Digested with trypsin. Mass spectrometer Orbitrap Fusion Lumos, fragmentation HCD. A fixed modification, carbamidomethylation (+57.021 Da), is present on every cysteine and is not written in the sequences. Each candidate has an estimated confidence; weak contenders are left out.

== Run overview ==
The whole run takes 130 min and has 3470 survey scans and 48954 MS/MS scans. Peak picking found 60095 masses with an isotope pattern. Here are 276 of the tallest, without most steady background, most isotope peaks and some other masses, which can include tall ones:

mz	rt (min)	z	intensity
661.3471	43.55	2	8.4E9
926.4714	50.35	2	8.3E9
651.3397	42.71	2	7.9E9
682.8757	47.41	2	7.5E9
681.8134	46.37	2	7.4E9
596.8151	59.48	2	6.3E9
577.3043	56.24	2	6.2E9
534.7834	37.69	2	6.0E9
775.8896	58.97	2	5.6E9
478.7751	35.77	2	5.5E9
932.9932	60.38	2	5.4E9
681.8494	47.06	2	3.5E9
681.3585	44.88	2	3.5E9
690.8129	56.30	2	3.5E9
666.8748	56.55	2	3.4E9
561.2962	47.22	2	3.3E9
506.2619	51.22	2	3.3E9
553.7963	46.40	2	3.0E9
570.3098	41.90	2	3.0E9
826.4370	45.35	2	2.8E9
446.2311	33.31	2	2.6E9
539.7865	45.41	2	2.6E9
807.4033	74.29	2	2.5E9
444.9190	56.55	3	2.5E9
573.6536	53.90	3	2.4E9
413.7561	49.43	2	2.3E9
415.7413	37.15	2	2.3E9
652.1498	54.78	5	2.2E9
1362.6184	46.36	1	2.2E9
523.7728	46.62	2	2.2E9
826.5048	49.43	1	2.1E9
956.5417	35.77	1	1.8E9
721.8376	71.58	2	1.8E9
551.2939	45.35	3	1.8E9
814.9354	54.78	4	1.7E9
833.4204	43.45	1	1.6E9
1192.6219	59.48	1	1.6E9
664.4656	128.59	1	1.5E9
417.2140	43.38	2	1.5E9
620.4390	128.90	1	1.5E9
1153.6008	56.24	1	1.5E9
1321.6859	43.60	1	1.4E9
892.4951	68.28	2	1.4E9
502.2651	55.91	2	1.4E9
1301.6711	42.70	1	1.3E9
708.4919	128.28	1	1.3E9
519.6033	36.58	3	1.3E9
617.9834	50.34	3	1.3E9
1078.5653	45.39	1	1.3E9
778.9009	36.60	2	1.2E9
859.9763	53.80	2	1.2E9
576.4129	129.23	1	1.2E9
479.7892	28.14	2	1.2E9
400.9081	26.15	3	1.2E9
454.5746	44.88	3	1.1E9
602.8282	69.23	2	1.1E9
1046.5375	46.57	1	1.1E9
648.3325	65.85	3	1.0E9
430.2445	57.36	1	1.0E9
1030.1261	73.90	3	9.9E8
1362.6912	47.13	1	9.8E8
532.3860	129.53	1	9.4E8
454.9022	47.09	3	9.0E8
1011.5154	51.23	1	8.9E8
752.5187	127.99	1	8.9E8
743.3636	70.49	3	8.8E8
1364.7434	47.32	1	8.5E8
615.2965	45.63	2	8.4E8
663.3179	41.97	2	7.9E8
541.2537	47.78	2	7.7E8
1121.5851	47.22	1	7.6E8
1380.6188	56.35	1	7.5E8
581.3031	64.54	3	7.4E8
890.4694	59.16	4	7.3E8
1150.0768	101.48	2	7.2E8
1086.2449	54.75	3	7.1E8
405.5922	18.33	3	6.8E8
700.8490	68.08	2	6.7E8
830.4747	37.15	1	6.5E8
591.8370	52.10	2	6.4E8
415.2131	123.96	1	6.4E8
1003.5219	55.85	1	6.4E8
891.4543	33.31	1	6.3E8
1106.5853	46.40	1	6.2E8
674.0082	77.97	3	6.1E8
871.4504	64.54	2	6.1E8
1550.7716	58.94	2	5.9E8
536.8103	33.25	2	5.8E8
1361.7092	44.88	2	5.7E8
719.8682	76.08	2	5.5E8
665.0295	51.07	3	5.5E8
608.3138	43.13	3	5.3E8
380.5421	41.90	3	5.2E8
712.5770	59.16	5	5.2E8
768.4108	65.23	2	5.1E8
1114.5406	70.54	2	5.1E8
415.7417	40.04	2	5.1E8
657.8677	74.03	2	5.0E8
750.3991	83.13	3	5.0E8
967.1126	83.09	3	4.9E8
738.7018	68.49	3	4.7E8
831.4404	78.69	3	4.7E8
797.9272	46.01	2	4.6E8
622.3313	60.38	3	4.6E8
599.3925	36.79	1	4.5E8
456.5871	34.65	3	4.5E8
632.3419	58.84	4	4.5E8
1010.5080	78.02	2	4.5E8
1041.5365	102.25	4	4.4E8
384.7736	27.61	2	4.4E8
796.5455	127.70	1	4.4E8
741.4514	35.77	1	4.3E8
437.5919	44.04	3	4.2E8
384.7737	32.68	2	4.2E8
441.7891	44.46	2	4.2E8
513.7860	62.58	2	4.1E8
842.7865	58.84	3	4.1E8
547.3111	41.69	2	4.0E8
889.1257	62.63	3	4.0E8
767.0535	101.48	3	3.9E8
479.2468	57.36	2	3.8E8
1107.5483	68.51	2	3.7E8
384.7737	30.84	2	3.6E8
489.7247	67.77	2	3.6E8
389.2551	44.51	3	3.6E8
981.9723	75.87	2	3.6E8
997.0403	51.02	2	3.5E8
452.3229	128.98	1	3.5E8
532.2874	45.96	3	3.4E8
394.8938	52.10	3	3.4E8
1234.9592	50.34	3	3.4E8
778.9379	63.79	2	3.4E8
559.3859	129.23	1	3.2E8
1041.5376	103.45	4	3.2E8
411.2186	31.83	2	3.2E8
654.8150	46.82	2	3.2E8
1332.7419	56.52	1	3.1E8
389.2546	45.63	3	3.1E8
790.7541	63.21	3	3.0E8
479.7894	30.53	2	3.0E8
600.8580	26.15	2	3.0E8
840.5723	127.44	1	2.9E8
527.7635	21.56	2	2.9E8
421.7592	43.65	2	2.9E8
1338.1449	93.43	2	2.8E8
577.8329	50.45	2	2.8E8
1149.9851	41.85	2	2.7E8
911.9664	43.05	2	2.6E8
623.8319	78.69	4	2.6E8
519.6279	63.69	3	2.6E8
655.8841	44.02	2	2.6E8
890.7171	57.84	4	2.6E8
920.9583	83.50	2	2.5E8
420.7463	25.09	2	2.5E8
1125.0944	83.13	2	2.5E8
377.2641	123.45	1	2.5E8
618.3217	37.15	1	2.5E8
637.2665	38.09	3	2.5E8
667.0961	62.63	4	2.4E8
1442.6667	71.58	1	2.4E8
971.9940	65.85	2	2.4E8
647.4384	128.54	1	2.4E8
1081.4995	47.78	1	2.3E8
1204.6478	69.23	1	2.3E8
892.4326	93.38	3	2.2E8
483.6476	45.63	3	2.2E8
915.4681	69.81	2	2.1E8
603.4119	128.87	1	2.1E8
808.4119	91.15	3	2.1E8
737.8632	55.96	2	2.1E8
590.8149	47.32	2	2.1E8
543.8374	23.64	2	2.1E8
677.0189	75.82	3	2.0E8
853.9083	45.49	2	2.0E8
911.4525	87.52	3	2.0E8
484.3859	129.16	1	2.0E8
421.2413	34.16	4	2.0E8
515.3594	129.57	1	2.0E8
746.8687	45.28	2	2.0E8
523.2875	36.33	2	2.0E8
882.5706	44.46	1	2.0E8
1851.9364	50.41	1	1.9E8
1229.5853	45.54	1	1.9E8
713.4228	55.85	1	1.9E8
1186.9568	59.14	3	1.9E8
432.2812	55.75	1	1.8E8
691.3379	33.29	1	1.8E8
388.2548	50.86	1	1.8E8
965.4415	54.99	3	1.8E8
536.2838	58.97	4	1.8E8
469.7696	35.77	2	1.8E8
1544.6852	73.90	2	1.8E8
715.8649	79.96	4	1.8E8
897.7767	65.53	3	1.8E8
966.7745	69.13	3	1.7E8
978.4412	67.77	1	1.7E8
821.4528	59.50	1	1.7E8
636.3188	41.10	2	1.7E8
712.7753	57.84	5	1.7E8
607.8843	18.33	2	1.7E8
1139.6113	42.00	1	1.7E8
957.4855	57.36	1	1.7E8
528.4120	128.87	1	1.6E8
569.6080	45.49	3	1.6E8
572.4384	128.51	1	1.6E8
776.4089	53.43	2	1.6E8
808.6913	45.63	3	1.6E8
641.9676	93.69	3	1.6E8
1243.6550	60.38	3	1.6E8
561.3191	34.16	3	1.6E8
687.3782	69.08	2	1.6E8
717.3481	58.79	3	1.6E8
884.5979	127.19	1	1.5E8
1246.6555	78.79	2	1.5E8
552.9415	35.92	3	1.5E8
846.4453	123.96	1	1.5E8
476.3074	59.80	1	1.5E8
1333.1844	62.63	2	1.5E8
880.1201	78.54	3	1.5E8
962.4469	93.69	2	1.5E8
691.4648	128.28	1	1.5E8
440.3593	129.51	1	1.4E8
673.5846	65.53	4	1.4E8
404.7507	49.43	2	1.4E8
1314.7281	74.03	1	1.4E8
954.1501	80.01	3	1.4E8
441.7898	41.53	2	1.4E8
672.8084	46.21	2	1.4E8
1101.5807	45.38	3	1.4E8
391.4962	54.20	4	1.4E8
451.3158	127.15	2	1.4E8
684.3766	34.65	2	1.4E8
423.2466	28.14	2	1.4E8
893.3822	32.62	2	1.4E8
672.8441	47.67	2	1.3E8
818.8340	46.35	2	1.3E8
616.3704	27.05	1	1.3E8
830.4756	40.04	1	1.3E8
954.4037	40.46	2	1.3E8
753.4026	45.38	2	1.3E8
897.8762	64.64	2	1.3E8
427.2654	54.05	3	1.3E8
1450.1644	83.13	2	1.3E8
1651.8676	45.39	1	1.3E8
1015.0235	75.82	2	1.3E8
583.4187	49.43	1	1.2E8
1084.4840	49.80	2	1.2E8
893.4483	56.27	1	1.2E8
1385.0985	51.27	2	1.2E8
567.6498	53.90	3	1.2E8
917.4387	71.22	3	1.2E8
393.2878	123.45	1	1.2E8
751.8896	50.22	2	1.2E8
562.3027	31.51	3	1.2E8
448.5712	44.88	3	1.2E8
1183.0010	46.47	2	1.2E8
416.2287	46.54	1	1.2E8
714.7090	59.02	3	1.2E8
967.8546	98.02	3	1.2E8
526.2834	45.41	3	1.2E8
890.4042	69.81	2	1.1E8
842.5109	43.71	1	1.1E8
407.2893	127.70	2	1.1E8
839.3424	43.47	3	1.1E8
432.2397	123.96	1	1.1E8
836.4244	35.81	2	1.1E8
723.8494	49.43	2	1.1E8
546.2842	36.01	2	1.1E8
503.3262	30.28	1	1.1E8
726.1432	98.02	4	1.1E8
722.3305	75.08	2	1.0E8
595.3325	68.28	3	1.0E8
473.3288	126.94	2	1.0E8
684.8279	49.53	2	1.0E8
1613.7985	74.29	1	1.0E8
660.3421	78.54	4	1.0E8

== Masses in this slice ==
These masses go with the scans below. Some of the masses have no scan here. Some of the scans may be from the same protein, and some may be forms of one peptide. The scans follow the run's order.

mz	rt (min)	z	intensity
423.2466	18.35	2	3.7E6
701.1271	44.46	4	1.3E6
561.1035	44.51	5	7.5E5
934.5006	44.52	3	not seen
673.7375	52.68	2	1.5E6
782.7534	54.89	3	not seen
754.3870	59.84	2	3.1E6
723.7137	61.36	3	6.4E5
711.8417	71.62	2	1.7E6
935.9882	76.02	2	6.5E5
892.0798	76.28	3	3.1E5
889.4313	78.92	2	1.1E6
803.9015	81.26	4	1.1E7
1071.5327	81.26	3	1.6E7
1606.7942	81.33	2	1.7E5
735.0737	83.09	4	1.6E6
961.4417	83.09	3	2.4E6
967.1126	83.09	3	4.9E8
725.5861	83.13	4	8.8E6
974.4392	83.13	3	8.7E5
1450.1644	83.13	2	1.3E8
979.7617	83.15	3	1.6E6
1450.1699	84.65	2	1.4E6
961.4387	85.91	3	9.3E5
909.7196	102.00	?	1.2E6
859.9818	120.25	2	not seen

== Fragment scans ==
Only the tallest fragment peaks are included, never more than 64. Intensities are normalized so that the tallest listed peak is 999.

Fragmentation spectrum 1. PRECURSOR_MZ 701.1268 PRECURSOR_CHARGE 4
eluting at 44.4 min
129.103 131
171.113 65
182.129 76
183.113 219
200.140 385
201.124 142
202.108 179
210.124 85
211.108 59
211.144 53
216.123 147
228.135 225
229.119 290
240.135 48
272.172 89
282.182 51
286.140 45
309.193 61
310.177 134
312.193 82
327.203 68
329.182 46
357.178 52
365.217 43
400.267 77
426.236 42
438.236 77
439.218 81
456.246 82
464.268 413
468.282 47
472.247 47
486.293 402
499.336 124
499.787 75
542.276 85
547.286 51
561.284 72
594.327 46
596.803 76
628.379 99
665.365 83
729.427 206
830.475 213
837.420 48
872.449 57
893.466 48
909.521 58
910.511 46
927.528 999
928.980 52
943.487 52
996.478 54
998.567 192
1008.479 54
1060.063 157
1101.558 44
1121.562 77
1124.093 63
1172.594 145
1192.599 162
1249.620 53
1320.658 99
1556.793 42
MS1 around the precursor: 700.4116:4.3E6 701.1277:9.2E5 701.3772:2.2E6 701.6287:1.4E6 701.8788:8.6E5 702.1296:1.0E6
ID: QVVEVGAPVTHKGDESGLAPTTEVKPR 0.99
Fragment annotation:
- y2 +PR, 272.172
- y3 +K, 400.267
- y4 +V, 499.336
- y5 +E, 628.379
- y6 +T, 729.427
- y6++, 365.217
- y7 +T, 830.475
- y8 +P, 927.528
- y8++, 464.268
- y9 +A, 998.567
- y9++, 499.787
- y15, 1556.793
- y20++, 1060.063
- y22++ +GA, 1124.093
- b2 +QV, 228.135
- b3 +V, 327.203
- b4 +E, 456.246
- y8-H2O, 909.521
- b2-H2O, 210.124
- b2-NH3, 211.108
- b3-H2O, 309.193
- b3-NH3, 310.177
- b4-H2O, 438.236
- b4-NH3, 439.218
- b6-H2O, 594.327
- b7-H2O, 665.365
- b17-NH3++, 837.420
- b18-H2O++, 893.466
- b19-H2O++, 928.980
- a2, 200.140
- internal GL, 171.113
- internal VT-H2O, 183.113
- internal VT, 201.124
- internal VE, 229.119
- internal LAP, 282.182
- internal EVG, 286.140
- internal SGLA, 329.182
- internal EVGA, 357.178

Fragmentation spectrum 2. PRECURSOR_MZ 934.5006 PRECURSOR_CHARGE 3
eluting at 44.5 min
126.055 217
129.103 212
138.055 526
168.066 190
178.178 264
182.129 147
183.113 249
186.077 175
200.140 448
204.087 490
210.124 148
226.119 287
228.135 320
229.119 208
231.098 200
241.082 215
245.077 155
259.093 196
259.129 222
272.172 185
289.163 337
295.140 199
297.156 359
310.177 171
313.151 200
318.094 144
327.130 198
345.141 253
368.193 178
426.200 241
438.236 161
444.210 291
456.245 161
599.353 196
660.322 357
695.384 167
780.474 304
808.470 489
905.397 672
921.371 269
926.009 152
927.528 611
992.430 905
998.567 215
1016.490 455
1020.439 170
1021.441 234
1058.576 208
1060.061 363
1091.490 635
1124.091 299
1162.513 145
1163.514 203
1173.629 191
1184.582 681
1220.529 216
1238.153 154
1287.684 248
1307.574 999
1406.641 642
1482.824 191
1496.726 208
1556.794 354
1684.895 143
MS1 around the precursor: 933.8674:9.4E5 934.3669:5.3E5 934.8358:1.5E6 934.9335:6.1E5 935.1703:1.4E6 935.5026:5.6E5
The same neutral mass as scan 1, in a different charge state and at about the same time. Shared peaks include that scan's b2, b4, y2, y8, y9, y15, y20++ and y22++.
ID: QVVEVGAPVTHKGDESGLAPTTEVKPR 0.90
Fragment annotation:
- y2 +PR, 272.172
- y8, 927.528
- y9 +A, 998.567
- y15, 1556.794
- y16 +K, 1684.895
- y20++, 1060.061
- y22++ +GA, 1124.091
- y23++ +V, 1173.629
- y24++ +E, 1238.153
- y25++ +V, 1287.684
- b2 +QV, 228.135
- b4 +VE, 456.245
- b2-H2O, 210.124
- b3-NH3, 310.177
- b4-H2O, 438.236
- a2, 200.140
- internal GAP, 226.119

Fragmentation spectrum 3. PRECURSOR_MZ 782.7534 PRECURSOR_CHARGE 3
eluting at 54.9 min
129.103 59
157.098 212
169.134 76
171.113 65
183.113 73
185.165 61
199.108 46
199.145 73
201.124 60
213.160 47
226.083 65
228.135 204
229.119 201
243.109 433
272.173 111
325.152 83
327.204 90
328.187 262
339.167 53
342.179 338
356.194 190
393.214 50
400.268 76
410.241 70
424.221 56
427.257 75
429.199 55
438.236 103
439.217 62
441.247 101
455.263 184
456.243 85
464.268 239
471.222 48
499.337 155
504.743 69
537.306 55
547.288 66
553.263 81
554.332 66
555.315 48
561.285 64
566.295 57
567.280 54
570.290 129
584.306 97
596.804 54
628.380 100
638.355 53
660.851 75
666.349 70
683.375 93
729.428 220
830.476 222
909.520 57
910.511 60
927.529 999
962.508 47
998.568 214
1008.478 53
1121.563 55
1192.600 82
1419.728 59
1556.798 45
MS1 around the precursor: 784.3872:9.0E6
Against scan 1, the neutral mass is about 455.24 Da lighter. The peaks in common include scan 1's y4, y5, y6, y7, y8, y8++, y9 and y15.
ID: VGAPVTHKGDESGLAPTTEVKPR 0.99
Fragment annotation:
- y2 +PR, 272.173
- y3 +K, 400.268
- y4 +V, 499.337
- y5 +E, 628.380
- y6 +T, 729.428
- y7 +T, 830.476
- y8 +P, 927.529
- y8++, 464.268
- y9 +A, 998.568
- y15, 1556.798
- b2 +VG, 157.098
- b3 +A, 228.135
- b10, 962.508
- b15, 1419.728
- y8-H2O, 909.520
- y8-NH3, 910.511
- y8-H2O++, 455.263
- a2, 129.103
- internal GL, 171.113
- internal VT-H2O, 183.113
- internal PT, 199.108
- internal VT, 201.124
- internal EV, 229.119
- internal PTTE, 429.199

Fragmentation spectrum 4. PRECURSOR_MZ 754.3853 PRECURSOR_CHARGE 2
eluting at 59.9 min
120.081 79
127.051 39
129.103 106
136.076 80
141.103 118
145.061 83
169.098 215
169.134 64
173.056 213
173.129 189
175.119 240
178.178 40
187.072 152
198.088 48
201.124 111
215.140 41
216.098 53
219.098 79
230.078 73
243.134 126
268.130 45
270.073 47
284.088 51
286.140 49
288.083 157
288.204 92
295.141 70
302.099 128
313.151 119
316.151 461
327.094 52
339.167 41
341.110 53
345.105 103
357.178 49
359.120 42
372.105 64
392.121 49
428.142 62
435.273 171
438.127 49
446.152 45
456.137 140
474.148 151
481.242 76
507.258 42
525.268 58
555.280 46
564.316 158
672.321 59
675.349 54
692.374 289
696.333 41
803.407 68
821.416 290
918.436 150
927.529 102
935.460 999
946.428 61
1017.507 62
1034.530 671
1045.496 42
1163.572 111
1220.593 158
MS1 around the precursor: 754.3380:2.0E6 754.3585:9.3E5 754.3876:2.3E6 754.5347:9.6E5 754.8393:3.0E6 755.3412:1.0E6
ID: LEIPSQPAPSTAPAE 0.60
Fragment annotation:
- y2 +AE, 219.098
- y3 +P, 316.151
- y7, 672.321
- b2 +LE, 243.134
- a2, 215.140

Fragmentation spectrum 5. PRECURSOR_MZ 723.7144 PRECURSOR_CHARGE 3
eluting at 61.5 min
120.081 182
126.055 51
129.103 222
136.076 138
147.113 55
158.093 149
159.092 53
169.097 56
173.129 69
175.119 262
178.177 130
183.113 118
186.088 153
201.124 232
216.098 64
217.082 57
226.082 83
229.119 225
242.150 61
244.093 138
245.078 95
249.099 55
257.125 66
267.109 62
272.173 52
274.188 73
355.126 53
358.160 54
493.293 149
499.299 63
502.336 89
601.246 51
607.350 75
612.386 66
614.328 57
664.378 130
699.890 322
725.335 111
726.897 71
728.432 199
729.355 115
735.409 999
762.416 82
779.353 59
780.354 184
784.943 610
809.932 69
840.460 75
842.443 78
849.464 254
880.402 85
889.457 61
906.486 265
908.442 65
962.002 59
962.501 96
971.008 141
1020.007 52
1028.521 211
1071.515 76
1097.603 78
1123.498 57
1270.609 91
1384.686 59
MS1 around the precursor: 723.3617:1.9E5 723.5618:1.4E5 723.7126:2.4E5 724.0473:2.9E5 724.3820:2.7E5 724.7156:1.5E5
ID: LDENEVAANVETRPELITR 0.99
Fragment annotation:
- y1 +R, 175.119
- y4 +LIT, 502.336
- y6 +PE, 728.432
- y8++ +TR, 493.293
- y10++ +VE, 607.350
- y11++ +N, 664.378
- y12++ +A, 699.890
- y13++ +A, 735.409
- y14++ +V, 784.943
- y15++ +E, 849.464
- y16++ +N, 906.486
- y17++ +E, 971.008
- y18++ +D, 1028.521
- b2 +LD, 229.119
- b3 +E, 358.160
- b5 +NE, 601.246
- y1-NH3, 158.093
- y9-NH3, 1097.603
- y13-NH3++, 726.897
- y15-H2O++, 840.460
- y17-H2O++, 962.002
- y17-NH3++, 962.501
- y18-NH3++, 1020.007
- a2, 201.124
- internal AN, 186.088
- internal EN-CO, 216.098
- internal DE-CO, 217.082
- internal EN-H2O, 226.082
- internal VAA, 242.150
- internal EN, 244.093
- internal DE, 245.078
- internal AAN, 257.125

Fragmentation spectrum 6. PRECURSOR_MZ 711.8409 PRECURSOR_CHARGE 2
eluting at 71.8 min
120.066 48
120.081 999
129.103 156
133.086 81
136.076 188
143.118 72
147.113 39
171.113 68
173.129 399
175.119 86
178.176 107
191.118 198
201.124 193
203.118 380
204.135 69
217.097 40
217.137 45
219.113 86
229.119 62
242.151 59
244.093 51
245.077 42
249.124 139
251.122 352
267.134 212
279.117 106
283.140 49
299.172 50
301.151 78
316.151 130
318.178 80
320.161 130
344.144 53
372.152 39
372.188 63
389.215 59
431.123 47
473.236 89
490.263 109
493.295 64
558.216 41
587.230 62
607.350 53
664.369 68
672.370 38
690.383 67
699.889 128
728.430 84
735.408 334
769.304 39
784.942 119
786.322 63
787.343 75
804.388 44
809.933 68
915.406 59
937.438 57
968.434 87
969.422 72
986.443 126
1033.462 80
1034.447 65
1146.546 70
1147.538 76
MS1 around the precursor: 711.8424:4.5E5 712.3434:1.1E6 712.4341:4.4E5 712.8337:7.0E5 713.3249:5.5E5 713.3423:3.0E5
ID: TVDLDNEQAVAFT 0.99
Fragment annotation:
- y1 +T, 120.066
- y2 +F, 267.134
- b2 +TV, 201.124
- b3 +D, 316.151
- b7, 787.343
- b8 +Q, 915.406
- b9 +A, 986.443
- y2-H2O, 249.124
- y3-H2O, 320.161
- y5-H2O, 490.263
- b9-H2O, 968.434
- b9-NH3, 969.422
- a2, 173.129
- internal AVA, 242.151
- internal QAV, 299.172
- internal DLD, 344.144
- internal NEQ, 372.152
- internal AVAF, 389.215
- imm(F), 120.081

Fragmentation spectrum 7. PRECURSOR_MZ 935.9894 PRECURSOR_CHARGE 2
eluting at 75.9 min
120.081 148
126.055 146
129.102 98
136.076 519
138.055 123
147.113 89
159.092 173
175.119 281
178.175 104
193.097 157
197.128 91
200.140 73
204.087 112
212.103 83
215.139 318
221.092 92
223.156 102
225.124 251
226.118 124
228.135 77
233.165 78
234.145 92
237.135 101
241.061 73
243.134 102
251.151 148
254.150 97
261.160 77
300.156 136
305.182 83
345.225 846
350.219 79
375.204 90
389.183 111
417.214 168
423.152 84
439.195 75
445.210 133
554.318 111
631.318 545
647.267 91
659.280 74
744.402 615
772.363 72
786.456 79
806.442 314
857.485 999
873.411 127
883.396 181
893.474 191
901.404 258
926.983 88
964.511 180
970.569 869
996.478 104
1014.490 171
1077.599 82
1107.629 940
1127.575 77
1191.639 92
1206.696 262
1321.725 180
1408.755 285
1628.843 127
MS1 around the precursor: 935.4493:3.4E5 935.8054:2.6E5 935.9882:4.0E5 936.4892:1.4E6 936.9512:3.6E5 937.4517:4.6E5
ID: ELGYSDVHLLLGNDGLR 0.99
Fragment annotation:
- y1 +R, 175.119
- y3 +GL, 345.225
- y6 +GND, 631.318
- y7 +L, 744.402
- y8 +L, 857.485
- y9 +L, 970.569
- y10 +H, 1107.629
- y10++, 554.318
- y11 +V, 1206.696
- y12 +D, 1321.725
- y13 +S, 1408.755
- y15 +GY, 1628.843
- b2 +EL, 243.134
- b3 +G, 300.156
- b8, 901.404
- b9 +L, 1014.490
- b10 +L, 1127.575
- b2-H2O, 225.124
- b4-H2O, 445.210
- b6-H2O, 647.267
- b8-H2O, 883.396
- b9-H2O, 996.478
- a2, 215.139
- a8, 873.411
- precursor-H2O++, 926.983
- internal GY-CO, 193.097
- internal GY, 221.092
- internal HL-CO, 223.156
- internal VH, 237.135
- internal HL, 251.151
- internal VHL, 350.219
- internal GYSD, 423.152
- internal SDVH, 439.195
- imm(Y), 136.076

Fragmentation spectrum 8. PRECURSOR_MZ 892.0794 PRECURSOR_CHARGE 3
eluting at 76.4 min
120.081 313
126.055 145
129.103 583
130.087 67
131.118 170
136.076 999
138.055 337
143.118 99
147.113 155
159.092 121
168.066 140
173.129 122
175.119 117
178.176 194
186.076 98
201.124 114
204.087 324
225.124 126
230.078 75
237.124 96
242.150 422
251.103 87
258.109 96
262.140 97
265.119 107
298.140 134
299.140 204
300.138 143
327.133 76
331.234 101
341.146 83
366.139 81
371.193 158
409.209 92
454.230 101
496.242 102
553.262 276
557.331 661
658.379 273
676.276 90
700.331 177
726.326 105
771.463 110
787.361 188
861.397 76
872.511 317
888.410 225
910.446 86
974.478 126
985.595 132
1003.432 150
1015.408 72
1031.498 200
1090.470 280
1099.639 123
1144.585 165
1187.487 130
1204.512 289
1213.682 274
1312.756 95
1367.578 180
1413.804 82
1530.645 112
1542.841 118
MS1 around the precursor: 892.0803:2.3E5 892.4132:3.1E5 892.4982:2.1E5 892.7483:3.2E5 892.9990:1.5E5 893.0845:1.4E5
ID: GLKPMAFNDGIYYNSDTSFGSFDK 0.99
Fragment annotation:
- y1 +K, 147.113
- y2 +D, 262.140
- y3 +F, 409.209
- y4 +S, 496.242
- y5 +G, 553.262
- y6 +F, 700.331
- y7 +S, 787.361
- y8 +T, 888.410
- y9 +D, 1003.432
- y10 +S, 1090.470
- y11 +N, 1204.512
- y12 +Y, 1367.578
- y13 +Y, 1530.645
- b9, 974.478
- b10 +G, 1031.498
- b11 +I, 1144.585
- y1-H2O, 129.103
- y1-NH3, 130.087
- y11-NH3, 1187.487
- a2, 143.118
- internal PMA, 300.138
- internal PMAFND, 676.276
- imm(F), 120.081
- imm(Y), 136.076

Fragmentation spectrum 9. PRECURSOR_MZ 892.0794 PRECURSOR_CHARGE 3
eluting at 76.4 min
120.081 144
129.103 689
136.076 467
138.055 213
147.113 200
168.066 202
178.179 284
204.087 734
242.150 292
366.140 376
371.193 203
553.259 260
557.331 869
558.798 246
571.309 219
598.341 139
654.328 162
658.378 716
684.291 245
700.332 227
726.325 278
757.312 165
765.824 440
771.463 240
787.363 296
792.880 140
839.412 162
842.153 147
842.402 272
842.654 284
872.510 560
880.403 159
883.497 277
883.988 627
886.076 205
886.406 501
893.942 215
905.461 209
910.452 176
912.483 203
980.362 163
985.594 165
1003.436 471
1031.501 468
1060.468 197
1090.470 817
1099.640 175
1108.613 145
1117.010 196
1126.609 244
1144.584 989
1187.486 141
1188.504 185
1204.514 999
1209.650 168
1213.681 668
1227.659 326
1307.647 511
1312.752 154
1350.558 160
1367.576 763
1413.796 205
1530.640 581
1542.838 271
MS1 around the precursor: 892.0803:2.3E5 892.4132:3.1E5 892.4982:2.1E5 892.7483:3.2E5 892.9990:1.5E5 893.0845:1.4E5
Same precursor as scan 8 and at about the same time. Recurring here: that scan's y5, y6, y7, y9, y10, y11, y12 and y13.
ID: GLKPMAFNDGIYYNSDTSFGSFDK 0.99
Fragment annotation:
- y1 +K, 147.113
- y5, 553.259
- y6 +F, 700.332
- y7 +S, 787.363
- y9 +DT, 1003.436
- y10 +S, 1090.470
- y11 +N, 1204.514
- y12 +Y, 1367.576
- y12++, 684.291
- y13 +Y, 1530.640
- y13++, 765.824
- y21++, 1188.504
- b6, 598.341
- b10, 1031.501
- b11 +I, 1144.584
- b12 +Y, 1307.647
- b12++, 654.328
- b14++ +YN, 792.880
- y1-H2O, 129.103
- y11-NH3, 1187.486
- y12-NH3, 1350.558
- y13-NH3++, 757.312
- precursor-H2O+++, 886.076
- precursor-NH3+++, 886.406
- imm(F), 120.081
- imm(Y), 136.076

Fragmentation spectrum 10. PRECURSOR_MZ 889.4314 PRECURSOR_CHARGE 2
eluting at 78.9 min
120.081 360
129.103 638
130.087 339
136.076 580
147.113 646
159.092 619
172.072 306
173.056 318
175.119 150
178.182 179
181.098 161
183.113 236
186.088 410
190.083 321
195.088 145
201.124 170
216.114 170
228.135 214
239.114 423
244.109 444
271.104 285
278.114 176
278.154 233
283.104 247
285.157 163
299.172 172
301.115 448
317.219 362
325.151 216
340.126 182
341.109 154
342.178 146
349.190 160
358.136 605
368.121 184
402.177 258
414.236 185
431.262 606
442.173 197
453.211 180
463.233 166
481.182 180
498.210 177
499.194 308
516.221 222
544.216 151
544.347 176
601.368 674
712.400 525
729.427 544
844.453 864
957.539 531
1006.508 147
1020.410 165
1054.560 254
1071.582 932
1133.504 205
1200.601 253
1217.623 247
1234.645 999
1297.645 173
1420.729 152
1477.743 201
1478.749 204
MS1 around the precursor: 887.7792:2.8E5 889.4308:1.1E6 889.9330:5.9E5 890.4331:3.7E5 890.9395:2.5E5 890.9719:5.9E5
ID: DGQGWYNLDQGLNGIK 0.99
Fragment annotation:
- y1 +K, 147.113
- y3 +GI, 317.219
- y4 +N, 431.262
- y5 +L, 544.347
- y6 +G, 601.368
- y7 +Q, 729.427
- y8 +D, 844.453
- y9 +L, 957.539
- y10 +N, 1071.582
- y11 +Y, 1234.645
- y12 +W, 1420.729
- y13 +G, 1477.743
- b2 +DG, 173.056
- b3 +Q, 301.115
- b4 +G, 358.136
- b5 +W, 544.216
- y1-H2O, 129.103
- y1-NH3, 130.087
- y4-NH3, 414.236
- y7-NH3, 712.400
- y10-NH3, 1054.560
- y11-NH3, 1217.623
- b3-H2O, 283.104
- b4-H2O, 340.126
- b4-NH3, 341.109
- a5, 516.221
- internal NG, 172.072
- internal GQ, 186.088
- internal GW-CO, 216.114
- internal NL, 228.135
- internal GW, 244.109
- internal YN, 278.114
- internal GLN, 285.157
- internal QGL, 299.172
- internal GLNG, 342.178
- imm(Y), 136.076
- imm(W), 159.092
- y13 13C, 1478.749

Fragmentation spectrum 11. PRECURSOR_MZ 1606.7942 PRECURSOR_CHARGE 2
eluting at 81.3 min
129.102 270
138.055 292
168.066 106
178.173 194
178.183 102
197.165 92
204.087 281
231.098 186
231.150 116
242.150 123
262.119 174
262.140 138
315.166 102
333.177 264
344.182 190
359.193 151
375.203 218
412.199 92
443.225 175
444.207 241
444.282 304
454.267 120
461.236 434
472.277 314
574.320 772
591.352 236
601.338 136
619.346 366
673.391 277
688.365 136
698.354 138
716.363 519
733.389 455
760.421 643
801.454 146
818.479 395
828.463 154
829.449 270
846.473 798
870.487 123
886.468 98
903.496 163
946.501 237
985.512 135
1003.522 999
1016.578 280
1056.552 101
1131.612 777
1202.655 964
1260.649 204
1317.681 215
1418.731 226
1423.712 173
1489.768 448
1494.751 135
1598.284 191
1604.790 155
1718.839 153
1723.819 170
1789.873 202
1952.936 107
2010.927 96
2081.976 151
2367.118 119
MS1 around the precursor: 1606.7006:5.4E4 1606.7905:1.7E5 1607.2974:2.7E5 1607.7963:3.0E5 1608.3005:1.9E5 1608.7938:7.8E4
ID: KTEIFNIGLDEYANDATDAKGWSVLQADK 0.99
Fragment annotation:
- y2 +DK, 262.140
- y3 +A, 333.177
- y4 +Q, 461.236
- y5 +L, 574.320
- y6 +V, 673.391
- y7 +S, 760.421
- y8 +W, 946.501
- y9 +G, 1003.522
- y11 +AK, 1202.655
- y12 +D, 1317.681
- y13 +T, 1418.731
- y14 +A, 1489.768
- y15 +D, 1604.790
- y16 +N, 1718.839
- y17 +A, 1789.873
- y18 +Y, 1952.936
- y22, 2367.118
- b3 +KTE, 359.193
- b4 +I, 472.277
- b5 +F, 619.346
- b6 +N, 733.389
- b7 +I, 846.473
- b8 +G, 903.496
- b9 +L, 1016.578
- b10 +D, 1131.612
- b11 +E, 1260.649
- b12 +Y, 1423.712
- b13 +A, 1494.751
- b15 +ND, 1723.819
- b18 +ATD, 2010.927
- b19 +A, 2081.976
- y1-H2O, 129.102
- y3-H2O, 315.166
- y4-H2O, 443.225
- y4-NH3, 444.207
- y9-H2O, 985.512
- b4-H2O, 454.267
- b5-H2O, 601.338
- b6-NH3, 716.363
- b7-H2O, 828.463
- b7-NH3, 829.449
- b8-NH3, 886.468
- a4, 444.282
- a5, 591.352
- a7, 818.479
- precursor-NH3++, 1598.284
- internal TE, 231.098
- internal LQ, 242.150
- internal FN, 262.119
- internal TEI, 344.182
- internal IFN, 375.203

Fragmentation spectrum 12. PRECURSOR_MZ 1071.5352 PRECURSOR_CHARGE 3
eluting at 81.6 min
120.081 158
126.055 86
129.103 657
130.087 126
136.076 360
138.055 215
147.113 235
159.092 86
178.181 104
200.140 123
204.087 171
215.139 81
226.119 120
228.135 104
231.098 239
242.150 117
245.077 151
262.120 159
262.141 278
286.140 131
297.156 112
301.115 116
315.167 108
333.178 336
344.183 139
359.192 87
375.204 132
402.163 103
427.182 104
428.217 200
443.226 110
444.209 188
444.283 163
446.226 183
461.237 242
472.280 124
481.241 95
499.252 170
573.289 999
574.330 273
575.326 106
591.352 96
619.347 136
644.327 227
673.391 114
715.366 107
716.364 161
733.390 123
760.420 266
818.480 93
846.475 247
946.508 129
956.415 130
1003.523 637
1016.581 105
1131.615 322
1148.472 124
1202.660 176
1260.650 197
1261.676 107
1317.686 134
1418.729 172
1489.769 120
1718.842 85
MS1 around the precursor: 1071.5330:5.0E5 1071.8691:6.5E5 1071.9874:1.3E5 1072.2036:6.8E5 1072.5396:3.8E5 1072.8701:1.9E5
Same neutral mass as scan 11, at another charge and at about the same time. Shared peaks include that scan's y7, y8, y9, y11, y12, y13, y14 and y16.
ID: KTEIFNIGLDEYANDATDAKGWSVLQADK 0.99
Fragment annotation:
- y1 +K, 147.113
- y2 +D, 262.141
- y3 +A, 333.178
- y4 +Q, 461.237
- y6 +VL, 673.391
- y7 +S, 760.420
- y8 +W, 946.508
- y9 +G, 1003.523
- y11 +AK, 1202.660
- y12 +D, 1317.686
- y13 +T, 1418.729
- y14 +A, 1489.769
- y16 +ND, 1718.842
- b3 +KTE, 359.192
- b4 +I, 472.280
- b5 +F, 619.347
- b6 +N, 733.390
- b7 +I, 846.475
- b9 +GL, 1016.581
- b10 +D, 1131.615
- b11 +E, 1260.650
- y1-H2O, 129.103
- y1-NH3, 130.087
- y3-H2O, 315.167
- y4-H2O, 443.226
- y4-NH3, 444.209
- b6-NH3, 716.364
- a4, 444.283
- a5, 591.352
- a7, 818.480
- internal AK, 200.140
- internal NI, 228.135
- internal TE, 231.098
- internal LQ, 242.150
- internal DE, 245.077
- internal FN, 262.120
- internal GLD, 286.140
- internal AND, 301.115
- internal TEI, 344.183
- internal IFN, 375.204
- internal NDAT, 402.163
- internal LQAD, 428.217
- imm(F), 120.081
- imm(Y), 136.076
- imm(W), 159.092

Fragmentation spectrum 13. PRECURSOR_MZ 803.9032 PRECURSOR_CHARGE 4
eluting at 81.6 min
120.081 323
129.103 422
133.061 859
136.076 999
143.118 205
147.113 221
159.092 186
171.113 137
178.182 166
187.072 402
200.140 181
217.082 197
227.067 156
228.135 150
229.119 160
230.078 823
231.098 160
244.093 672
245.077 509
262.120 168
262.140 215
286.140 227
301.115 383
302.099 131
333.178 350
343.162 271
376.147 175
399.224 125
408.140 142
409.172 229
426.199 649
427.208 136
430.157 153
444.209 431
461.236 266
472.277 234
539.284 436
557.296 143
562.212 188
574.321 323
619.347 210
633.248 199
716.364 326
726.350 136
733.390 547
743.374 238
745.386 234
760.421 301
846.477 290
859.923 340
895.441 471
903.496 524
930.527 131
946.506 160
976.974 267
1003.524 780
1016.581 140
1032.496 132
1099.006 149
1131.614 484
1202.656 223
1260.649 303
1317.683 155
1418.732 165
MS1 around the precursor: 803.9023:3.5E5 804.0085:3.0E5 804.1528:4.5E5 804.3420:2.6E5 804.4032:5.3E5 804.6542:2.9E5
The same neutral mass as scan 12, at another charge and at about the same time. The peaks in common include that scan's y3, y4, y7, y8, y9, y11, y12 and y13.
ID: KTEIFNIGLDEYANDATDAKGWSVLQADK 0.99
Fragment annotation:
- y1 +K, 147.113
- y2 +D, 262.140
- y3 +A, 333.178
- y4 +Q, 461.236
- y5 +L, 574.321
- y7 +SV, 760.421
- y8 +W, 946.506
- y9 +G, 1003.524
- y11 +AK, 1202.656
- y12 +D, 1317.683
- y13 +T, 1418.732
- y14++ +A, 745.386
- y16++ +ND, 859.923
- y17++ +A, 895.441
- y18++ +Y, 976.974
- y20++ +DE, 1099.006
- b4, 472.277
- b5 +F, 619.347
- b6 +N, 733.390
- b7 +I, 846.477
- b8 +G, 903.496
- b9 +L, 1016.581
- b10 +D, 1131.614
- b11 +E, 1260.649
- y1-H2O, 129.103
- y4-NH3, 444.209
- y5-NH3, 557.296
- b6-NH3, 716.364
- internal IG-CO, 143.118
- internal IG, 171.113
- internal DA, 187.072
- internal AK, 200.140
- internal TD, 217.082
- internal DE-H2O, 227.067
- internal NI, 228.135
- internal LD, 229.119
- internal ND, 230.078
- internal TE, 231.098
- internal DE, 245.077
- internal FN, 262.120
- internal GLD, 286.140
- internal AND, 301.115
- internal IGLD, 399.224
- internal DEY, 408.140
- imm(F), 120.081
- imm(Y), 136.076
- imm(W), 159.092

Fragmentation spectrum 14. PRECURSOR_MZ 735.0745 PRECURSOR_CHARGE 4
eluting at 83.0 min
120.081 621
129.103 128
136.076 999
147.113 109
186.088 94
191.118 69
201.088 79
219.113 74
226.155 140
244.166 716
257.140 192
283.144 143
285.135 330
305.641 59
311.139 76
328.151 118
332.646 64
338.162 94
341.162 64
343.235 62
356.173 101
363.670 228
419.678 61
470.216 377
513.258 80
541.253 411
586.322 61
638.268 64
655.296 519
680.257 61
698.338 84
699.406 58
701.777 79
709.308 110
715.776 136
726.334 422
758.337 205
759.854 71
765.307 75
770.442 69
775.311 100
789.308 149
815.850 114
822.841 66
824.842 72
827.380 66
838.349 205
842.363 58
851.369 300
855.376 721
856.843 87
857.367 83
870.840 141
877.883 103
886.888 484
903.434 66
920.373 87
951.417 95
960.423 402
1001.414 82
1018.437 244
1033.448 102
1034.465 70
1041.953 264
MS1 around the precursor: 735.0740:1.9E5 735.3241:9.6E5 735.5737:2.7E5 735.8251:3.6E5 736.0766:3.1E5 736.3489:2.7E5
ID: HFANANAEYFAADYESAEQALNEVPK with a calcium ion in place of two protons (+37.947 Da); the site is not settled 0.90
Fragment annotation:
- y1 +K, 147.113
- y2 +P, 244.166
- y3 +V, 343.235
- y5 +NE, 586.322
- y6 +L, 699.406
- y7 +A, 770.442
- y13++, 758.337
- y14++ +D, 815.850
- y15++ +A, 851.369
- y16++ +A, 886.888
- y17++ +F, 960.423
- y18++ +Y, 1041.953
- b2 +HF, 285.135
- b3 +A, 356.173
- b4 +N, 470.216
- b5 +A, 541.253
- b6 +N, 655.296
- b6++, 328.151
- b7 +A, 726.334
- b7++, 363.670
- b8 +E, 855.376
- b9 +Y, 1018.437
- y1-H2O, 129.103
- y2-H2O, 226.155
- y15-H2O++, 842.363
- y16-H2O++, 877.883
- y17-H2O++, 951.417
- y18-NH3++, 1033.448
- b3-H2O, 338.162
- b6-NH3, 638.268
- b7-NH3, 709.308
- b8-NH3, 838.349
- b8-NH3++, 419.678
- b9-NH3, 1001.414
- a2, 257.140
- a5, 513.258
- a7, 698.338
- a8, 827.380
- internal AN, 186.088
- internal FA-CO, 191.118
- internal AE, 201.088
- internal FA, 219.113
- internal YF-CO, 283.144
- internal YF, 311.139
- imm(F), 120.081
- imm(Y), 136.076

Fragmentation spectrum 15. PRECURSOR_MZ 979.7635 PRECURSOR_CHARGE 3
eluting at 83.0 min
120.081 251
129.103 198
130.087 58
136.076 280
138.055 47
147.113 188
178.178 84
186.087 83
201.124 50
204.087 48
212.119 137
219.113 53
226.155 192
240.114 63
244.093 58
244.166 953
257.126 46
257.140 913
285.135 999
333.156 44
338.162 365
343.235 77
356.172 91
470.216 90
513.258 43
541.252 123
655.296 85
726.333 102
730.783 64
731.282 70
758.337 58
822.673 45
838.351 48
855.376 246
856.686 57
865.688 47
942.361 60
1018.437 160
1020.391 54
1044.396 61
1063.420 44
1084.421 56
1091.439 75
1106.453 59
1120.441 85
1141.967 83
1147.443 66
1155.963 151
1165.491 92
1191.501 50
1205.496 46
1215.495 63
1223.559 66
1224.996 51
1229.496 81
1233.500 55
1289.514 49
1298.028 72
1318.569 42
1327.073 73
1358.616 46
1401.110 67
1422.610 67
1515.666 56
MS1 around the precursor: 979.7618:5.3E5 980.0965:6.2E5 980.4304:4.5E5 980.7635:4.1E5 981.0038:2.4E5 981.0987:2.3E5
Same neutral mass as scan 14, in a different charge state and at about the same time. The peaks in common include that scan's b6, b7, b8, b9, y1, y2, y3 and y13++.
ID: HFANANAEYFAADYESAEQALNEVPK plus a calcium ion in place of two protons (+37.947 Da), site not determined 0.90
Fragment annotation:
- y1 +K, 147.113
- y2 +P, 244.166
- y3 +V, 343.235
- y11, 1223.559
- y13 +YE, 1515.666
- y13++, 758.337
- y24++, 1327.073
- b2 +HF, 285.135
- b3 +A, 356.172
- b4 +N, 470.216
- b5 +A, 541.252
- b6 +N, 655.296
- b7 +A, 726.333
- b8 +E, 855.376
- b9 +Y, 1018.437
- b13, 1422.610
- b18++, 1020.391
- b19++ +Q, 1084.421
- b22++ +ALN, 1233.500
- b23++ +E, 1298.028
- y1-H2O, 129.103
- y1-NH3, 130.087
- y2-H2O, 226.155
- y24-NH3++, 1318.569
- b3-H2O, 338.162
- b8-NH3, 838.351
- b22-NH3++, 1224.996
- b23-NH3++, 1289.514
- a2, 257.140
- a5, 513.258
- internal AN, 186.087
- internal FA, 219.113
- internal NE, 244.093
- internal ANA, 257.126
- internal FAN, 333.156
- imm(F), 120.081
- imm(Y), 136.076

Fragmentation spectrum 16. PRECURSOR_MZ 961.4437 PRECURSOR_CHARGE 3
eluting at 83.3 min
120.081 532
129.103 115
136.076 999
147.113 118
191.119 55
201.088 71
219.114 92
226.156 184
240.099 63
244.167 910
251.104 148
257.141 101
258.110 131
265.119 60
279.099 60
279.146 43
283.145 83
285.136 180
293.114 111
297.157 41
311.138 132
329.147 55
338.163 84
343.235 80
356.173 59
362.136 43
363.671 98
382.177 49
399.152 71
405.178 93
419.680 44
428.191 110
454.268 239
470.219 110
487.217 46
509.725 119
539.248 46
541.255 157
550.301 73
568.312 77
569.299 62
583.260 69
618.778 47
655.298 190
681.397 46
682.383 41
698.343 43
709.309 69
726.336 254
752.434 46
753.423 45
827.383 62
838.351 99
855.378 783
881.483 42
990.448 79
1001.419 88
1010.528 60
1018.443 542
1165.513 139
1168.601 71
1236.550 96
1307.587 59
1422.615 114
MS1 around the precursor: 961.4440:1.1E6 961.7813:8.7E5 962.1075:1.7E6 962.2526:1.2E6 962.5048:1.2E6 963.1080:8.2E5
Relative to scan 15, this peptide measures about 54.96 Da lighter. The peaks in common include scan 15's b6, b7, b8, b9, b13, y1, y2 and y3.
ID: HFANANAEYFAADYESAEQALN[-17.0265]EVPK 0.70
Fragment annotation:
- y1 +K, 147.113
- y2 +P, 244.167
- y3 +V, 343.235
- y5 +N[-17.0265]E, 569.299
- y6 +L, 682.383
- y7 +A, 753.423
- y8 +Q, 881.483
- y9 +E, 1010.528
- b2 +HF, 285.136
- b3 +A, 356.173
- b4 +N, 470.219
- b5 +A, 541.255
- b6 +N, 655.298
- b7 +A, 726.336
- b7++, 363.671
- b8 +E, 855.378
- b8++, 428.191
- b9 +Y, 1018.443
- b9++, 509.725
- b10 +F, 1165.513
- b10++, 583.260
- b11 +A, 1236.550
- b11++, 618.778
- b12 +A, 1307.587
- b13 +D, 1422.615
- b18++, 1001.419
- y1-H2O, 129.103
- y2-H2O, 226.156
- y4-H2O, 454.268
- b3-H2O, 338.163
- b7-NH3, 709.309
- b8-NH3, 838.351
- b8-NH3++, 419.680
- a2, 257.141
- a7, 698.343
- a8, 827.383
- a9, 990.448
- internal FA-CO, 191.119
- internal AE, 201.088
- internal FA, 219.114
- internal EQ-H2O, 240.099
- internal DY-CO, 251.104
- internal EQ, 258.110
- internal EY-CO, 265.119
- internal DY, 279.099
- internal EY, 293.114
- internal AEQ-H2O, 311.138
- internal AEQ, 329.147
- internal YFA, 382.177
- internal FAAD, 405.178
- imm(F), 120.081
- imm(Y), 136.076

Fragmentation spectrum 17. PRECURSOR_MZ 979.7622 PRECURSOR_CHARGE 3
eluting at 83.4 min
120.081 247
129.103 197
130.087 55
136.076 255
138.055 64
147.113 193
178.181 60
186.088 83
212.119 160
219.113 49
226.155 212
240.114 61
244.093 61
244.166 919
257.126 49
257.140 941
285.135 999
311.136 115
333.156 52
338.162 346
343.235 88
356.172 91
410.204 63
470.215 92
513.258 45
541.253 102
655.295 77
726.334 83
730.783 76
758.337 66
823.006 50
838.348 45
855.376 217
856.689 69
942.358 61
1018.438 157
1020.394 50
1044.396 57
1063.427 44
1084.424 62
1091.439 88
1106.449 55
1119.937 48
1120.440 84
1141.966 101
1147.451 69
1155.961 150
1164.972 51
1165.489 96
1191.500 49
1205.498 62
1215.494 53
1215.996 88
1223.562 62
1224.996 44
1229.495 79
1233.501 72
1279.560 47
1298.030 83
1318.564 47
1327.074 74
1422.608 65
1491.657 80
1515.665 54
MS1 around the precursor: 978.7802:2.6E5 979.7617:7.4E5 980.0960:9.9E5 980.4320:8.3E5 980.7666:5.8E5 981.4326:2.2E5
Same precursor as scan 15 and at about the same time. Shared peaks include scan 15's b23++, y1, y2, y3, y11, y13, y13++ and y24++.
ID: HFANANAEYFAADYESAEQALNEVPK plus a calcium ion in place of two protons (+37.947 Da), site not determined 0.90
Fragment annotation:
- y1 +K, 147.113
- y2 +P, 244.166
- y3 +V, 343.235
- y11, 1223.562
- y13 +YE, 1515.665
- y13++, 758.337
- y24++, 1327.074
- b2 +HF, 285.135
- b3 +A, 356.172
- b4 +N, 470.215
- b5 +A, 541.253
- b6 +N, 655.295
- b7 +A, 726.334
- b8 +E, 855.376
- b9 +Y, 1018.438
- b13, 1422.608
- b18++, 1020.394
- b19++ +Q, 1084.424
- b20++ +A, 1119.937
- b22++ +LN, 1233.501
- b23++ +E, 1298.030
- y1-H2O, 129.103
- y1-NH3, 130.087
- y2-H2O, 226.155
- y24-NH3++, 1318.564
- b3-H2O, 338.162
- b8-NH3, 838.348
- b22-NH3++, 1224.996
- a2, 257.140
- a5, 513.258
- internal AN, 186.088
- internal FA, 219.113
- internal NE, 244.093
- internal ANA, 257.126
- internal FAN, 333.156
- imm(F), 120.081
- imm(Y), 136.076
- b20++ 13C, 1120.440

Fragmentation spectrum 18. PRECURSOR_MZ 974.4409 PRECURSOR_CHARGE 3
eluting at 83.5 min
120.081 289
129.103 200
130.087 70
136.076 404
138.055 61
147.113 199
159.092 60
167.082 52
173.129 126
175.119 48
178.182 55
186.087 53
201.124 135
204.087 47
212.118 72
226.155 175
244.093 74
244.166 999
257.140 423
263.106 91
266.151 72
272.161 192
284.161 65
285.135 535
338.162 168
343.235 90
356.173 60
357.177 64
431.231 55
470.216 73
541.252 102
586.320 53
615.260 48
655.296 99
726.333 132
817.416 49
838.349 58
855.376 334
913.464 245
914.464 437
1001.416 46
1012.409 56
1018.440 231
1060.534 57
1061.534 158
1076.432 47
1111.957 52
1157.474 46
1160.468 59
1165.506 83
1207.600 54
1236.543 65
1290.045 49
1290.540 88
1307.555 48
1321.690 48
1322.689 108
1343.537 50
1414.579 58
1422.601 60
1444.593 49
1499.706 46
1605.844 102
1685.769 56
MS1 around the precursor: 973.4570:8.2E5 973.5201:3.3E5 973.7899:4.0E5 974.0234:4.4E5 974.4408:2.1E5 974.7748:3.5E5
Compared with scan 17, this peptide measures about 15.96 Da lighter. Shared peaks include scan 17's b6, b7, b8, b9, b13, y1, y2 and y3. Moved by the same mass, divided by the ion's charge: scan 17's b18++ to 1012.409, b19++ to 1076.432, b20++ to 1111.957, b23++ to 1290.045, y11 to 1207.600.
ID: HFANANAEYFAADYESAEQALNEVPK, carrying a sodium ion in place of a proton (+21.982 Da) at an undetermined site 0.90
Fragment annotation:
- y1 +K, 147.113
- y2 +P, 244.166
- y3 +V, 343.235
- y5 +NE, 586.320
- y11, 1207.600
- y13 +YE, 1499.706
- y15 +AD, 1685.769
- b2 +HF, 285.135
- b3 +A, 356.173
- b4 +N, 470.216
- b5 +A, 541.252
- b6 +N, 655.296
- b7 +A, 726.333
- b8 +E, 855.376
- b9 +Y, 1018.440
- b10 +F, 1165.506
- b11 +A, 1236.543
- b13 +AD, 1422.601
- b18++, 1012.409
- b19++ +Q, 1076.432
- b20++ +A, 1111.957
- b23++ +LNE, 1290.045
- y1-H2O, 129.103
- y1-NH3, 130.087
- y2-H2O, 226.155
- b3-H2O, 338.162
- b8-NH3, 838.349
- b9-NH3, 1001.416
- a2, 257.140
- internal AN, 186.087
- internal NE, 244.093
- internal LNE, 357.177
- imm(F), 120.081
- imm(Y), 136.076
- b23++ 13C, 1290.540

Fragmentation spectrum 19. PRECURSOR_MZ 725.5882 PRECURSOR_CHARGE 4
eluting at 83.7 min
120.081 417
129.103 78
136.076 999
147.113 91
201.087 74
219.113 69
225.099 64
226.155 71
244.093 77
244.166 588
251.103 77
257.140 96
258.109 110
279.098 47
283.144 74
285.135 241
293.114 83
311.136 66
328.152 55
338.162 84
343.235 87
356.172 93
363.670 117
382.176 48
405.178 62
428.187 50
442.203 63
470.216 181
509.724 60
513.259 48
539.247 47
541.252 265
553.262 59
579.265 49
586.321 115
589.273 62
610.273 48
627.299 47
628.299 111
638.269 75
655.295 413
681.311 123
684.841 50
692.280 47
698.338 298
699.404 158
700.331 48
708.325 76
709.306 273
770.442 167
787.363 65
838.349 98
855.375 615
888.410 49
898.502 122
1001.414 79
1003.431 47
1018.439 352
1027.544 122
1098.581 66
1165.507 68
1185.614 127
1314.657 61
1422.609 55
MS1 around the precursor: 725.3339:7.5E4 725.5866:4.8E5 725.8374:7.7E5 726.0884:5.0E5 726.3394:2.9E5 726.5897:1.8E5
Compared with scan 18, the neutral mass is about 21.98 Da lighter. The peaks in common include that scan's b8, b9, b10, b13, y1, y2, y3 and y5. Shifted by that mass, divided by the ion's charge: scan 18's b18++ to 1001.414, y11 to 1185.614.
ID: HFANANAEYFAADYESAEQALNEVPK 0.99
Fragment annotation:
- y1 +K, 147.113
- y2 +P, 244.166
- y3 +V, 343.235
- y5 +NE, 586.321
- y6 +L, 699.404
- y7 +A, 770.442
- y8 +Q, 898.502
- y9 +E, 1027.544
- y10 +A, 1098.581
- y11 +S, 1185.614
- y12 +E, 1314.657
- b2 +HF, 285.135
- b3 +A, 356.172
- b4 +N, 470.216
- b5 +A, 541.252
- b6 +N, 655.295
- b6++, 328.152
- b7++ +A, 363.670
- b8 +E, 855.375
- b8++, 428.187
- b9 +Y, 1018.439
- b9++, 509.724
- b10 +F, 1165.507
- b13 +AAD, 1422.609
- b18++, 1001.414
- y1-H2O, 129.103
- y2-H2O, 226.155
- b3-H2O, 338.162
- b6-NH3, 638.269
- b7-H2O, 708.325
- b7-NH3, 709.306
- b8-NH3, 838.349
- a2, 257.140
- a5, 513.259
- a6, 627.299
- internal AE, 201.087
- internal FA, 219.113
- internal NE, 244.093
- internal DY-CO, 251.103
- internal EQ, 258.109
- internal DY, 279.098
- internal EY, 293.114
- internal YFA, 382.176
- internal FAAD, 405.178
- imm(F), 120.081
- imm(Y), 136.076

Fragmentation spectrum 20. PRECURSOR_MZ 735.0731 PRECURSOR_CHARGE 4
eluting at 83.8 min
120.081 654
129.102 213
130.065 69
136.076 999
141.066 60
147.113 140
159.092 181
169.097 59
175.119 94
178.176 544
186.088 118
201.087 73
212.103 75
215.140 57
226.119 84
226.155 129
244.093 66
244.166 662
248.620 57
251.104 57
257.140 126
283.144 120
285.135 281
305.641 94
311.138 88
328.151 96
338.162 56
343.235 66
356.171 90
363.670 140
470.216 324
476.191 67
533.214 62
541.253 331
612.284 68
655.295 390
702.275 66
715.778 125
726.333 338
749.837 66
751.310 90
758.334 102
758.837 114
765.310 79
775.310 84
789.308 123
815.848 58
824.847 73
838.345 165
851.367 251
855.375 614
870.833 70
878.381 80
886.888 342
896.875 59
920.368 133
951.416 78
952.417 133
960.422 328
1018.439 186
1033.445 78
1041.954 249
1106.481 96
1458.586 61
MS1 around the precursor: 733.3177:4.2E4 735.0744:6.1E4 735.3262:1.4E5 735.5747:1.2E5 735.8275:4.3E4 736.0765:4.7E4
The same neutral mass as scan 17, in a different charge state and at about the same time. Recurring here: scan 17's b6, b7, b8, b9, y1, y2, y3 and y13++.
ID: HFANANAEYFAADYESAEQALNEVPK, carrying a calcium ion in place of two protons (+37.947 Da) at an undetermined site 0.90
Fragment annotation:
- y1 +K, 147.113
- y2 +P, 244.166
- y3 +V, 343.235
- y11++, 612.284
- y13++ +YE, 758.334
- y14++ +D, 815.848
- y15++ +A, 851.367
- y16++ +A, 886.888
- y17++ +F, 960.422
- y18++ +Y, 1041.954
- y19++ +E, 1106.481
- b2 +HF, 285.135
- b3 +A, 356.171
- b4 +N, 470.216
- b5 +A, 541.253
- b6 +N, 655.295
- b6++, 328.151
- b7 +A, 726.333
- b7++, 363.670
- b8 +E, 855.375
- b9 +Y, 1018.439
- y1-H2O, 129.102
- y2-H2O, 226.155
- y16-NH3++, 878.381
- y17-H2O++, 951.416
- y18-NH3++, 1033.445
- b3-H2O, 338.162
- b8-NH3, 838.345
- a2, 257.140
- internal AN, 186.088
- internal AE, 201.087
- internal NE, 244.093
- internal YF-CO, 283.144
- internal YF, 311.138
- imm(F), 120.081
- imm(Y), 136.076
- y13++ 13C, 758.837

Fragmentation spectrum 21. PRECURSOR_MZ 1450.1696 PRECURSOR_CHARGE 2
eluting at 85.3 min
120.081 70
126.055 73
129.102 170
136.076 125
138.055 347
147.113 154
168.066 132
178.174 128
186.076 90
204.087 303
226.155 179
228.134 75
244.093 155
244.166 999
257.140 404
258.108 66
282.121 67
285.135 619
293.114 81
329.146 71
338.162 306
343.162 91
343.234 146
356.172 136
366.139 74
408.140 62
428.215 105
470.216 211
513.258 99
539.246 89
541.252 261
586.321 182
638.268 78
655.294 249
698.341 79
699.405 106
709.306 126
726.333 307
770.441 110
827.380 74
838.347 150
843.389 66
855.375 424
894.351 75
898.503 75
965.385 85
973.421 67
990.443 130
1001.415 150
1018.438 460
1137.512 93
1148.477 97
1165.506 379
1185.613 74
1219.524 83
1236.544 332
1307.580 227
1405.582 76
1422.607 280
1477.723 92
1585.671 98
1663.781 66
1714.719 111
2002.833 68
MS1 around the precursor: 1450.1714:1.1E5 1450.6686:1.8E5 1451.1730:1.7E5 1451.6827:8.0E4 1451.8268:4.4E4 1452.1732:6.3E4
The same neutral mass as scan 19, in a different charge state, but 2 min later. Shared peaks include scan 19's y1, y2, y3, y5, y6, y7, y8 and y11.
ID: HFANANAEYFAADYESAEQALNEVPK 0.99
Fragment annotation:
- y1 +K, 147.113
- y2 +P, 244.166
- y3 +V, 343.234
- y5 +NE, 586.321
- y6 +L, 699.405
- y7 +A, 770.441
- y8 +Q, 898.503
- y11 +SAE, 1185.613
- y13 +YE, 1477.723
- y15 +AD, 1663.781
- b2 +HF, 285.135
- b3 +A, 356.172
- b4 +N, 470.216
- b5 +A, 541.252
- b6 +N, 655.294
- b7 +A, 726.333
- b8 +E, 855.375
- b9 +Y, 1018.438
- b10 +F, 1165.506
- b11 +A, 1236.544
- b12 +A, 1307.580
- b13 +D, 1422.607
- b14 +Y, 1585.671
- b15 +E, 1714.719
- b18++ +SAE, 1001.415
- y1-H2O, 129.102
- y2-H2O, 226.155
- b3-H2O, 338.162
- b6-NH3, 638.268
- b7-NH3, 709.306
- b8-NH3, 838.347
- b10-NH3, 1148.477
- b11-NH3, 1219.524
- b13-NH3, 1405.582
- a2, 257.140
- a5, 513.258
- a7, 698.341
- a8, 827.380
- a9, 990.443
- a10, 1137.512
- internal LN, 228.134
- internal NE, 244.093
- internal EQ, 258.108
- internal EY, 293.114
- internal AEQ, 329.146
- internal NEV, 343.162
- internal DYE, 408.140
- internal ALNE, 428.215
- imm(F), 120.081
- imm(Y), 136.076

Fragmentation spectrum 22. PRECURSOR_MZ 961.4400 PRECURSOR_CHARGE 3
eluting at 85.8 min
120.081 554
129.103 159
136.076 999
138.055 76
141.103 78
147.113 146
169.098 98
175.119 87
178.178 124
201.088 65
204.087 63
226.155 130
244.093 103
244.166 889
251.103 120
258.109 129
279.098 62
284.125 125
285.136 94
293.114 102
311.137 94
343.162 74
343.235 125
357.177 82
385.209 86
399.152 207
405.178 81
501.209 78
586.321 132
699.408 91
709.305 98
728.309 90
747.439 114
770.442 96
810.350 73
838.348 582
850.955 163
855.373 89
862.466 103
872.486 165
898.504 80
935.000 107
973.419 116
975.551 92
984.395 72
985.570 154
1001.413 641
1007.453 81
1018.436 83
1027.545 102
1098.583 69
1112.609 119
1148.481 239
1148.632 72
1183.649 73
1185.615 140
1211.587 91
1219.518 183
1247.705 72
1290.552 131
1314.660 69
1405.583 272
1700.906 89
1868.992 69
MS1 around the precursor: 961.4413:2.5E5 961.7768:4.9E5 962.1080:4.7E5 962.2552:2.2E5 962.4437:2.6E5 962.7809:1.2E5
ID: unidentified

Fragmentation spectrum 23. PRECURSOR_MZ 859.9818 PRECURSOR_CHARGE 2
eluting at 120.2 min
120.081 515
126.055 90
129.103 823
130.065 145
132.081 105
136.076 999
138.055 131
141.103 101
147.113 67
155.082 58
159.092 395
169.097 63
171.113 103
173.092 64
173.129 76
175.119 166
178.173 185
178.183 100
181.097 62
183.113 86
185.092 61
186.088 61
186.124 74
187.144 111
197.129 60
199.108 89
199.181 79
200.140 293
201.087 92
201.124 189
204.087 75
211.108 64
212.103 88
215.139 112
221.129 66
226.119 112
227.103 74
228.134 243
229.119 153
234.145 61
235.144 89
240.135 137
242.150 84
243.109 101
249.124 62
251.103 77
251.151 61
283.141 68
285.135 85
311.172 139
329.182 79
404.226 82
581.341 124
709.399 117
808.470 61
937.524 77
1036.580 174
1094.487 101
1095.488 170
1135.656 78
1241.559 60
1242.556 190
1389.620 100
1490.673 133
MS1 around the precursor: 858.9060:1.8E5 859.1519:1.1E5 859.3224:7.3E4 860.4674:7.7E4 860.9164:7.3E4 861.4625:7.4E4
ID: EVINQVVEVGAPVTHK 0.90
Fragment annotation:
- y1 +K, 147.113
- y5, 581.341
- y7 +GA, 709.399
- y8 +V, 808.470
- y10 +VE, 1036.580
- y11 +V, 1135.656
- b2 +EV, 229.119
- y1-H2O, 129.103
- b2-H2O, 211.108
- a2, 201.124
Probably co-isolated: NITFFSTNCVEGTAR (2+, m/z 858.91): y1 175.119, b2 228.134, b3 329.182, y4 404.226, y10 1094.487, y11 1241.559

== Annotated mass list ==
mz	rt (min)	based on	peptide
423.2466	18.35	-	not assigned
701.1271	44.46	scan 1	QVVEVGAPVTHKGDESGLAPTTEVKPR
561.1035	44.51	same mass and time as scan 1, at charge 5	QVVEVGAPVTHKGDESGLAPTTEVKPR
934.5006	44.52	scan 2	QVVEVGAPVTHKGDESGLAPTTEVKPR
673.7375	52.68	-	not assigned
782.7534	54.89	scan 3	VGAPVTHKGDESGLAPTTEVKPR
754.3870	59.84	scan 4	LEIPSQPAPSTAPAE (uncertain)
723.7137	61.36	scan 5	LDENEVAANVETRPELITR
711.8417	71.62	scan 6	TVDLDNEQAVAFT
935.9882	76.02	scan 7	ELGYSDVHLLLGNDGLR
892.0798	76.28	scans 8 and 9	GLKPMAFNDGIYYNSDTSFGSFDK
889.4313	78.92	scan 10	DGQGWYNLDQGLNGIK
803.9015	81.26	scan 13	KTEIFNIGLDEYANDATDAKGWSVLQADK
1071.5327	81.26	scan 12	KTEIFNIGLDEYANDATDAKGWSVLQADK
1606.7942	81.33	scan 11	KTEIFNIGLDEYANDATDAKGWSVLQADK
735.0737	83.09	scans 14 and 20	HFANANAEYFAADYESAEQALNEVPK, carrying a calcium ion in place of two protons (+37.947 Da) at an undetermined site
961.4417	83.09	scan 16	HFANANAEYFAADYESAEQALN[-17.0265]EVPK (uncertain)
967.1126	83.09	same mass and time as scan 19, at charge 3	HFANANAEYFAADYESAEQALNEVPK
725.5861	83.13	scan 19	HFANANAEYFAADYESAEQALNEVPK
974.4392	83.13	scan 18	HFANANAEYFAADYESAEQALNEVPK, carrying a sodium ion in place of a proton (+21.982 Da) at an undetermined site
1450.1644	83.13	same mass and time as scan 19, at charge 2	HFANANAEYFAADYESAEQALNEVPK
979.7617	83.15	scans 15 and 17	HFANANAEYFAADYESAEQALNEVPK plus a calcium ion in place of two protons (+37.947 Da), site not determined
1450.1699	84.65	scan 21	HFANANAEYFAADYESAEQALNEVPK
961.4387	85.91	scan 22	not assigned
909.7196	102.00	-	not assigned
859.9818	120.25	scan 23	EVINQVVEVGAPVTHK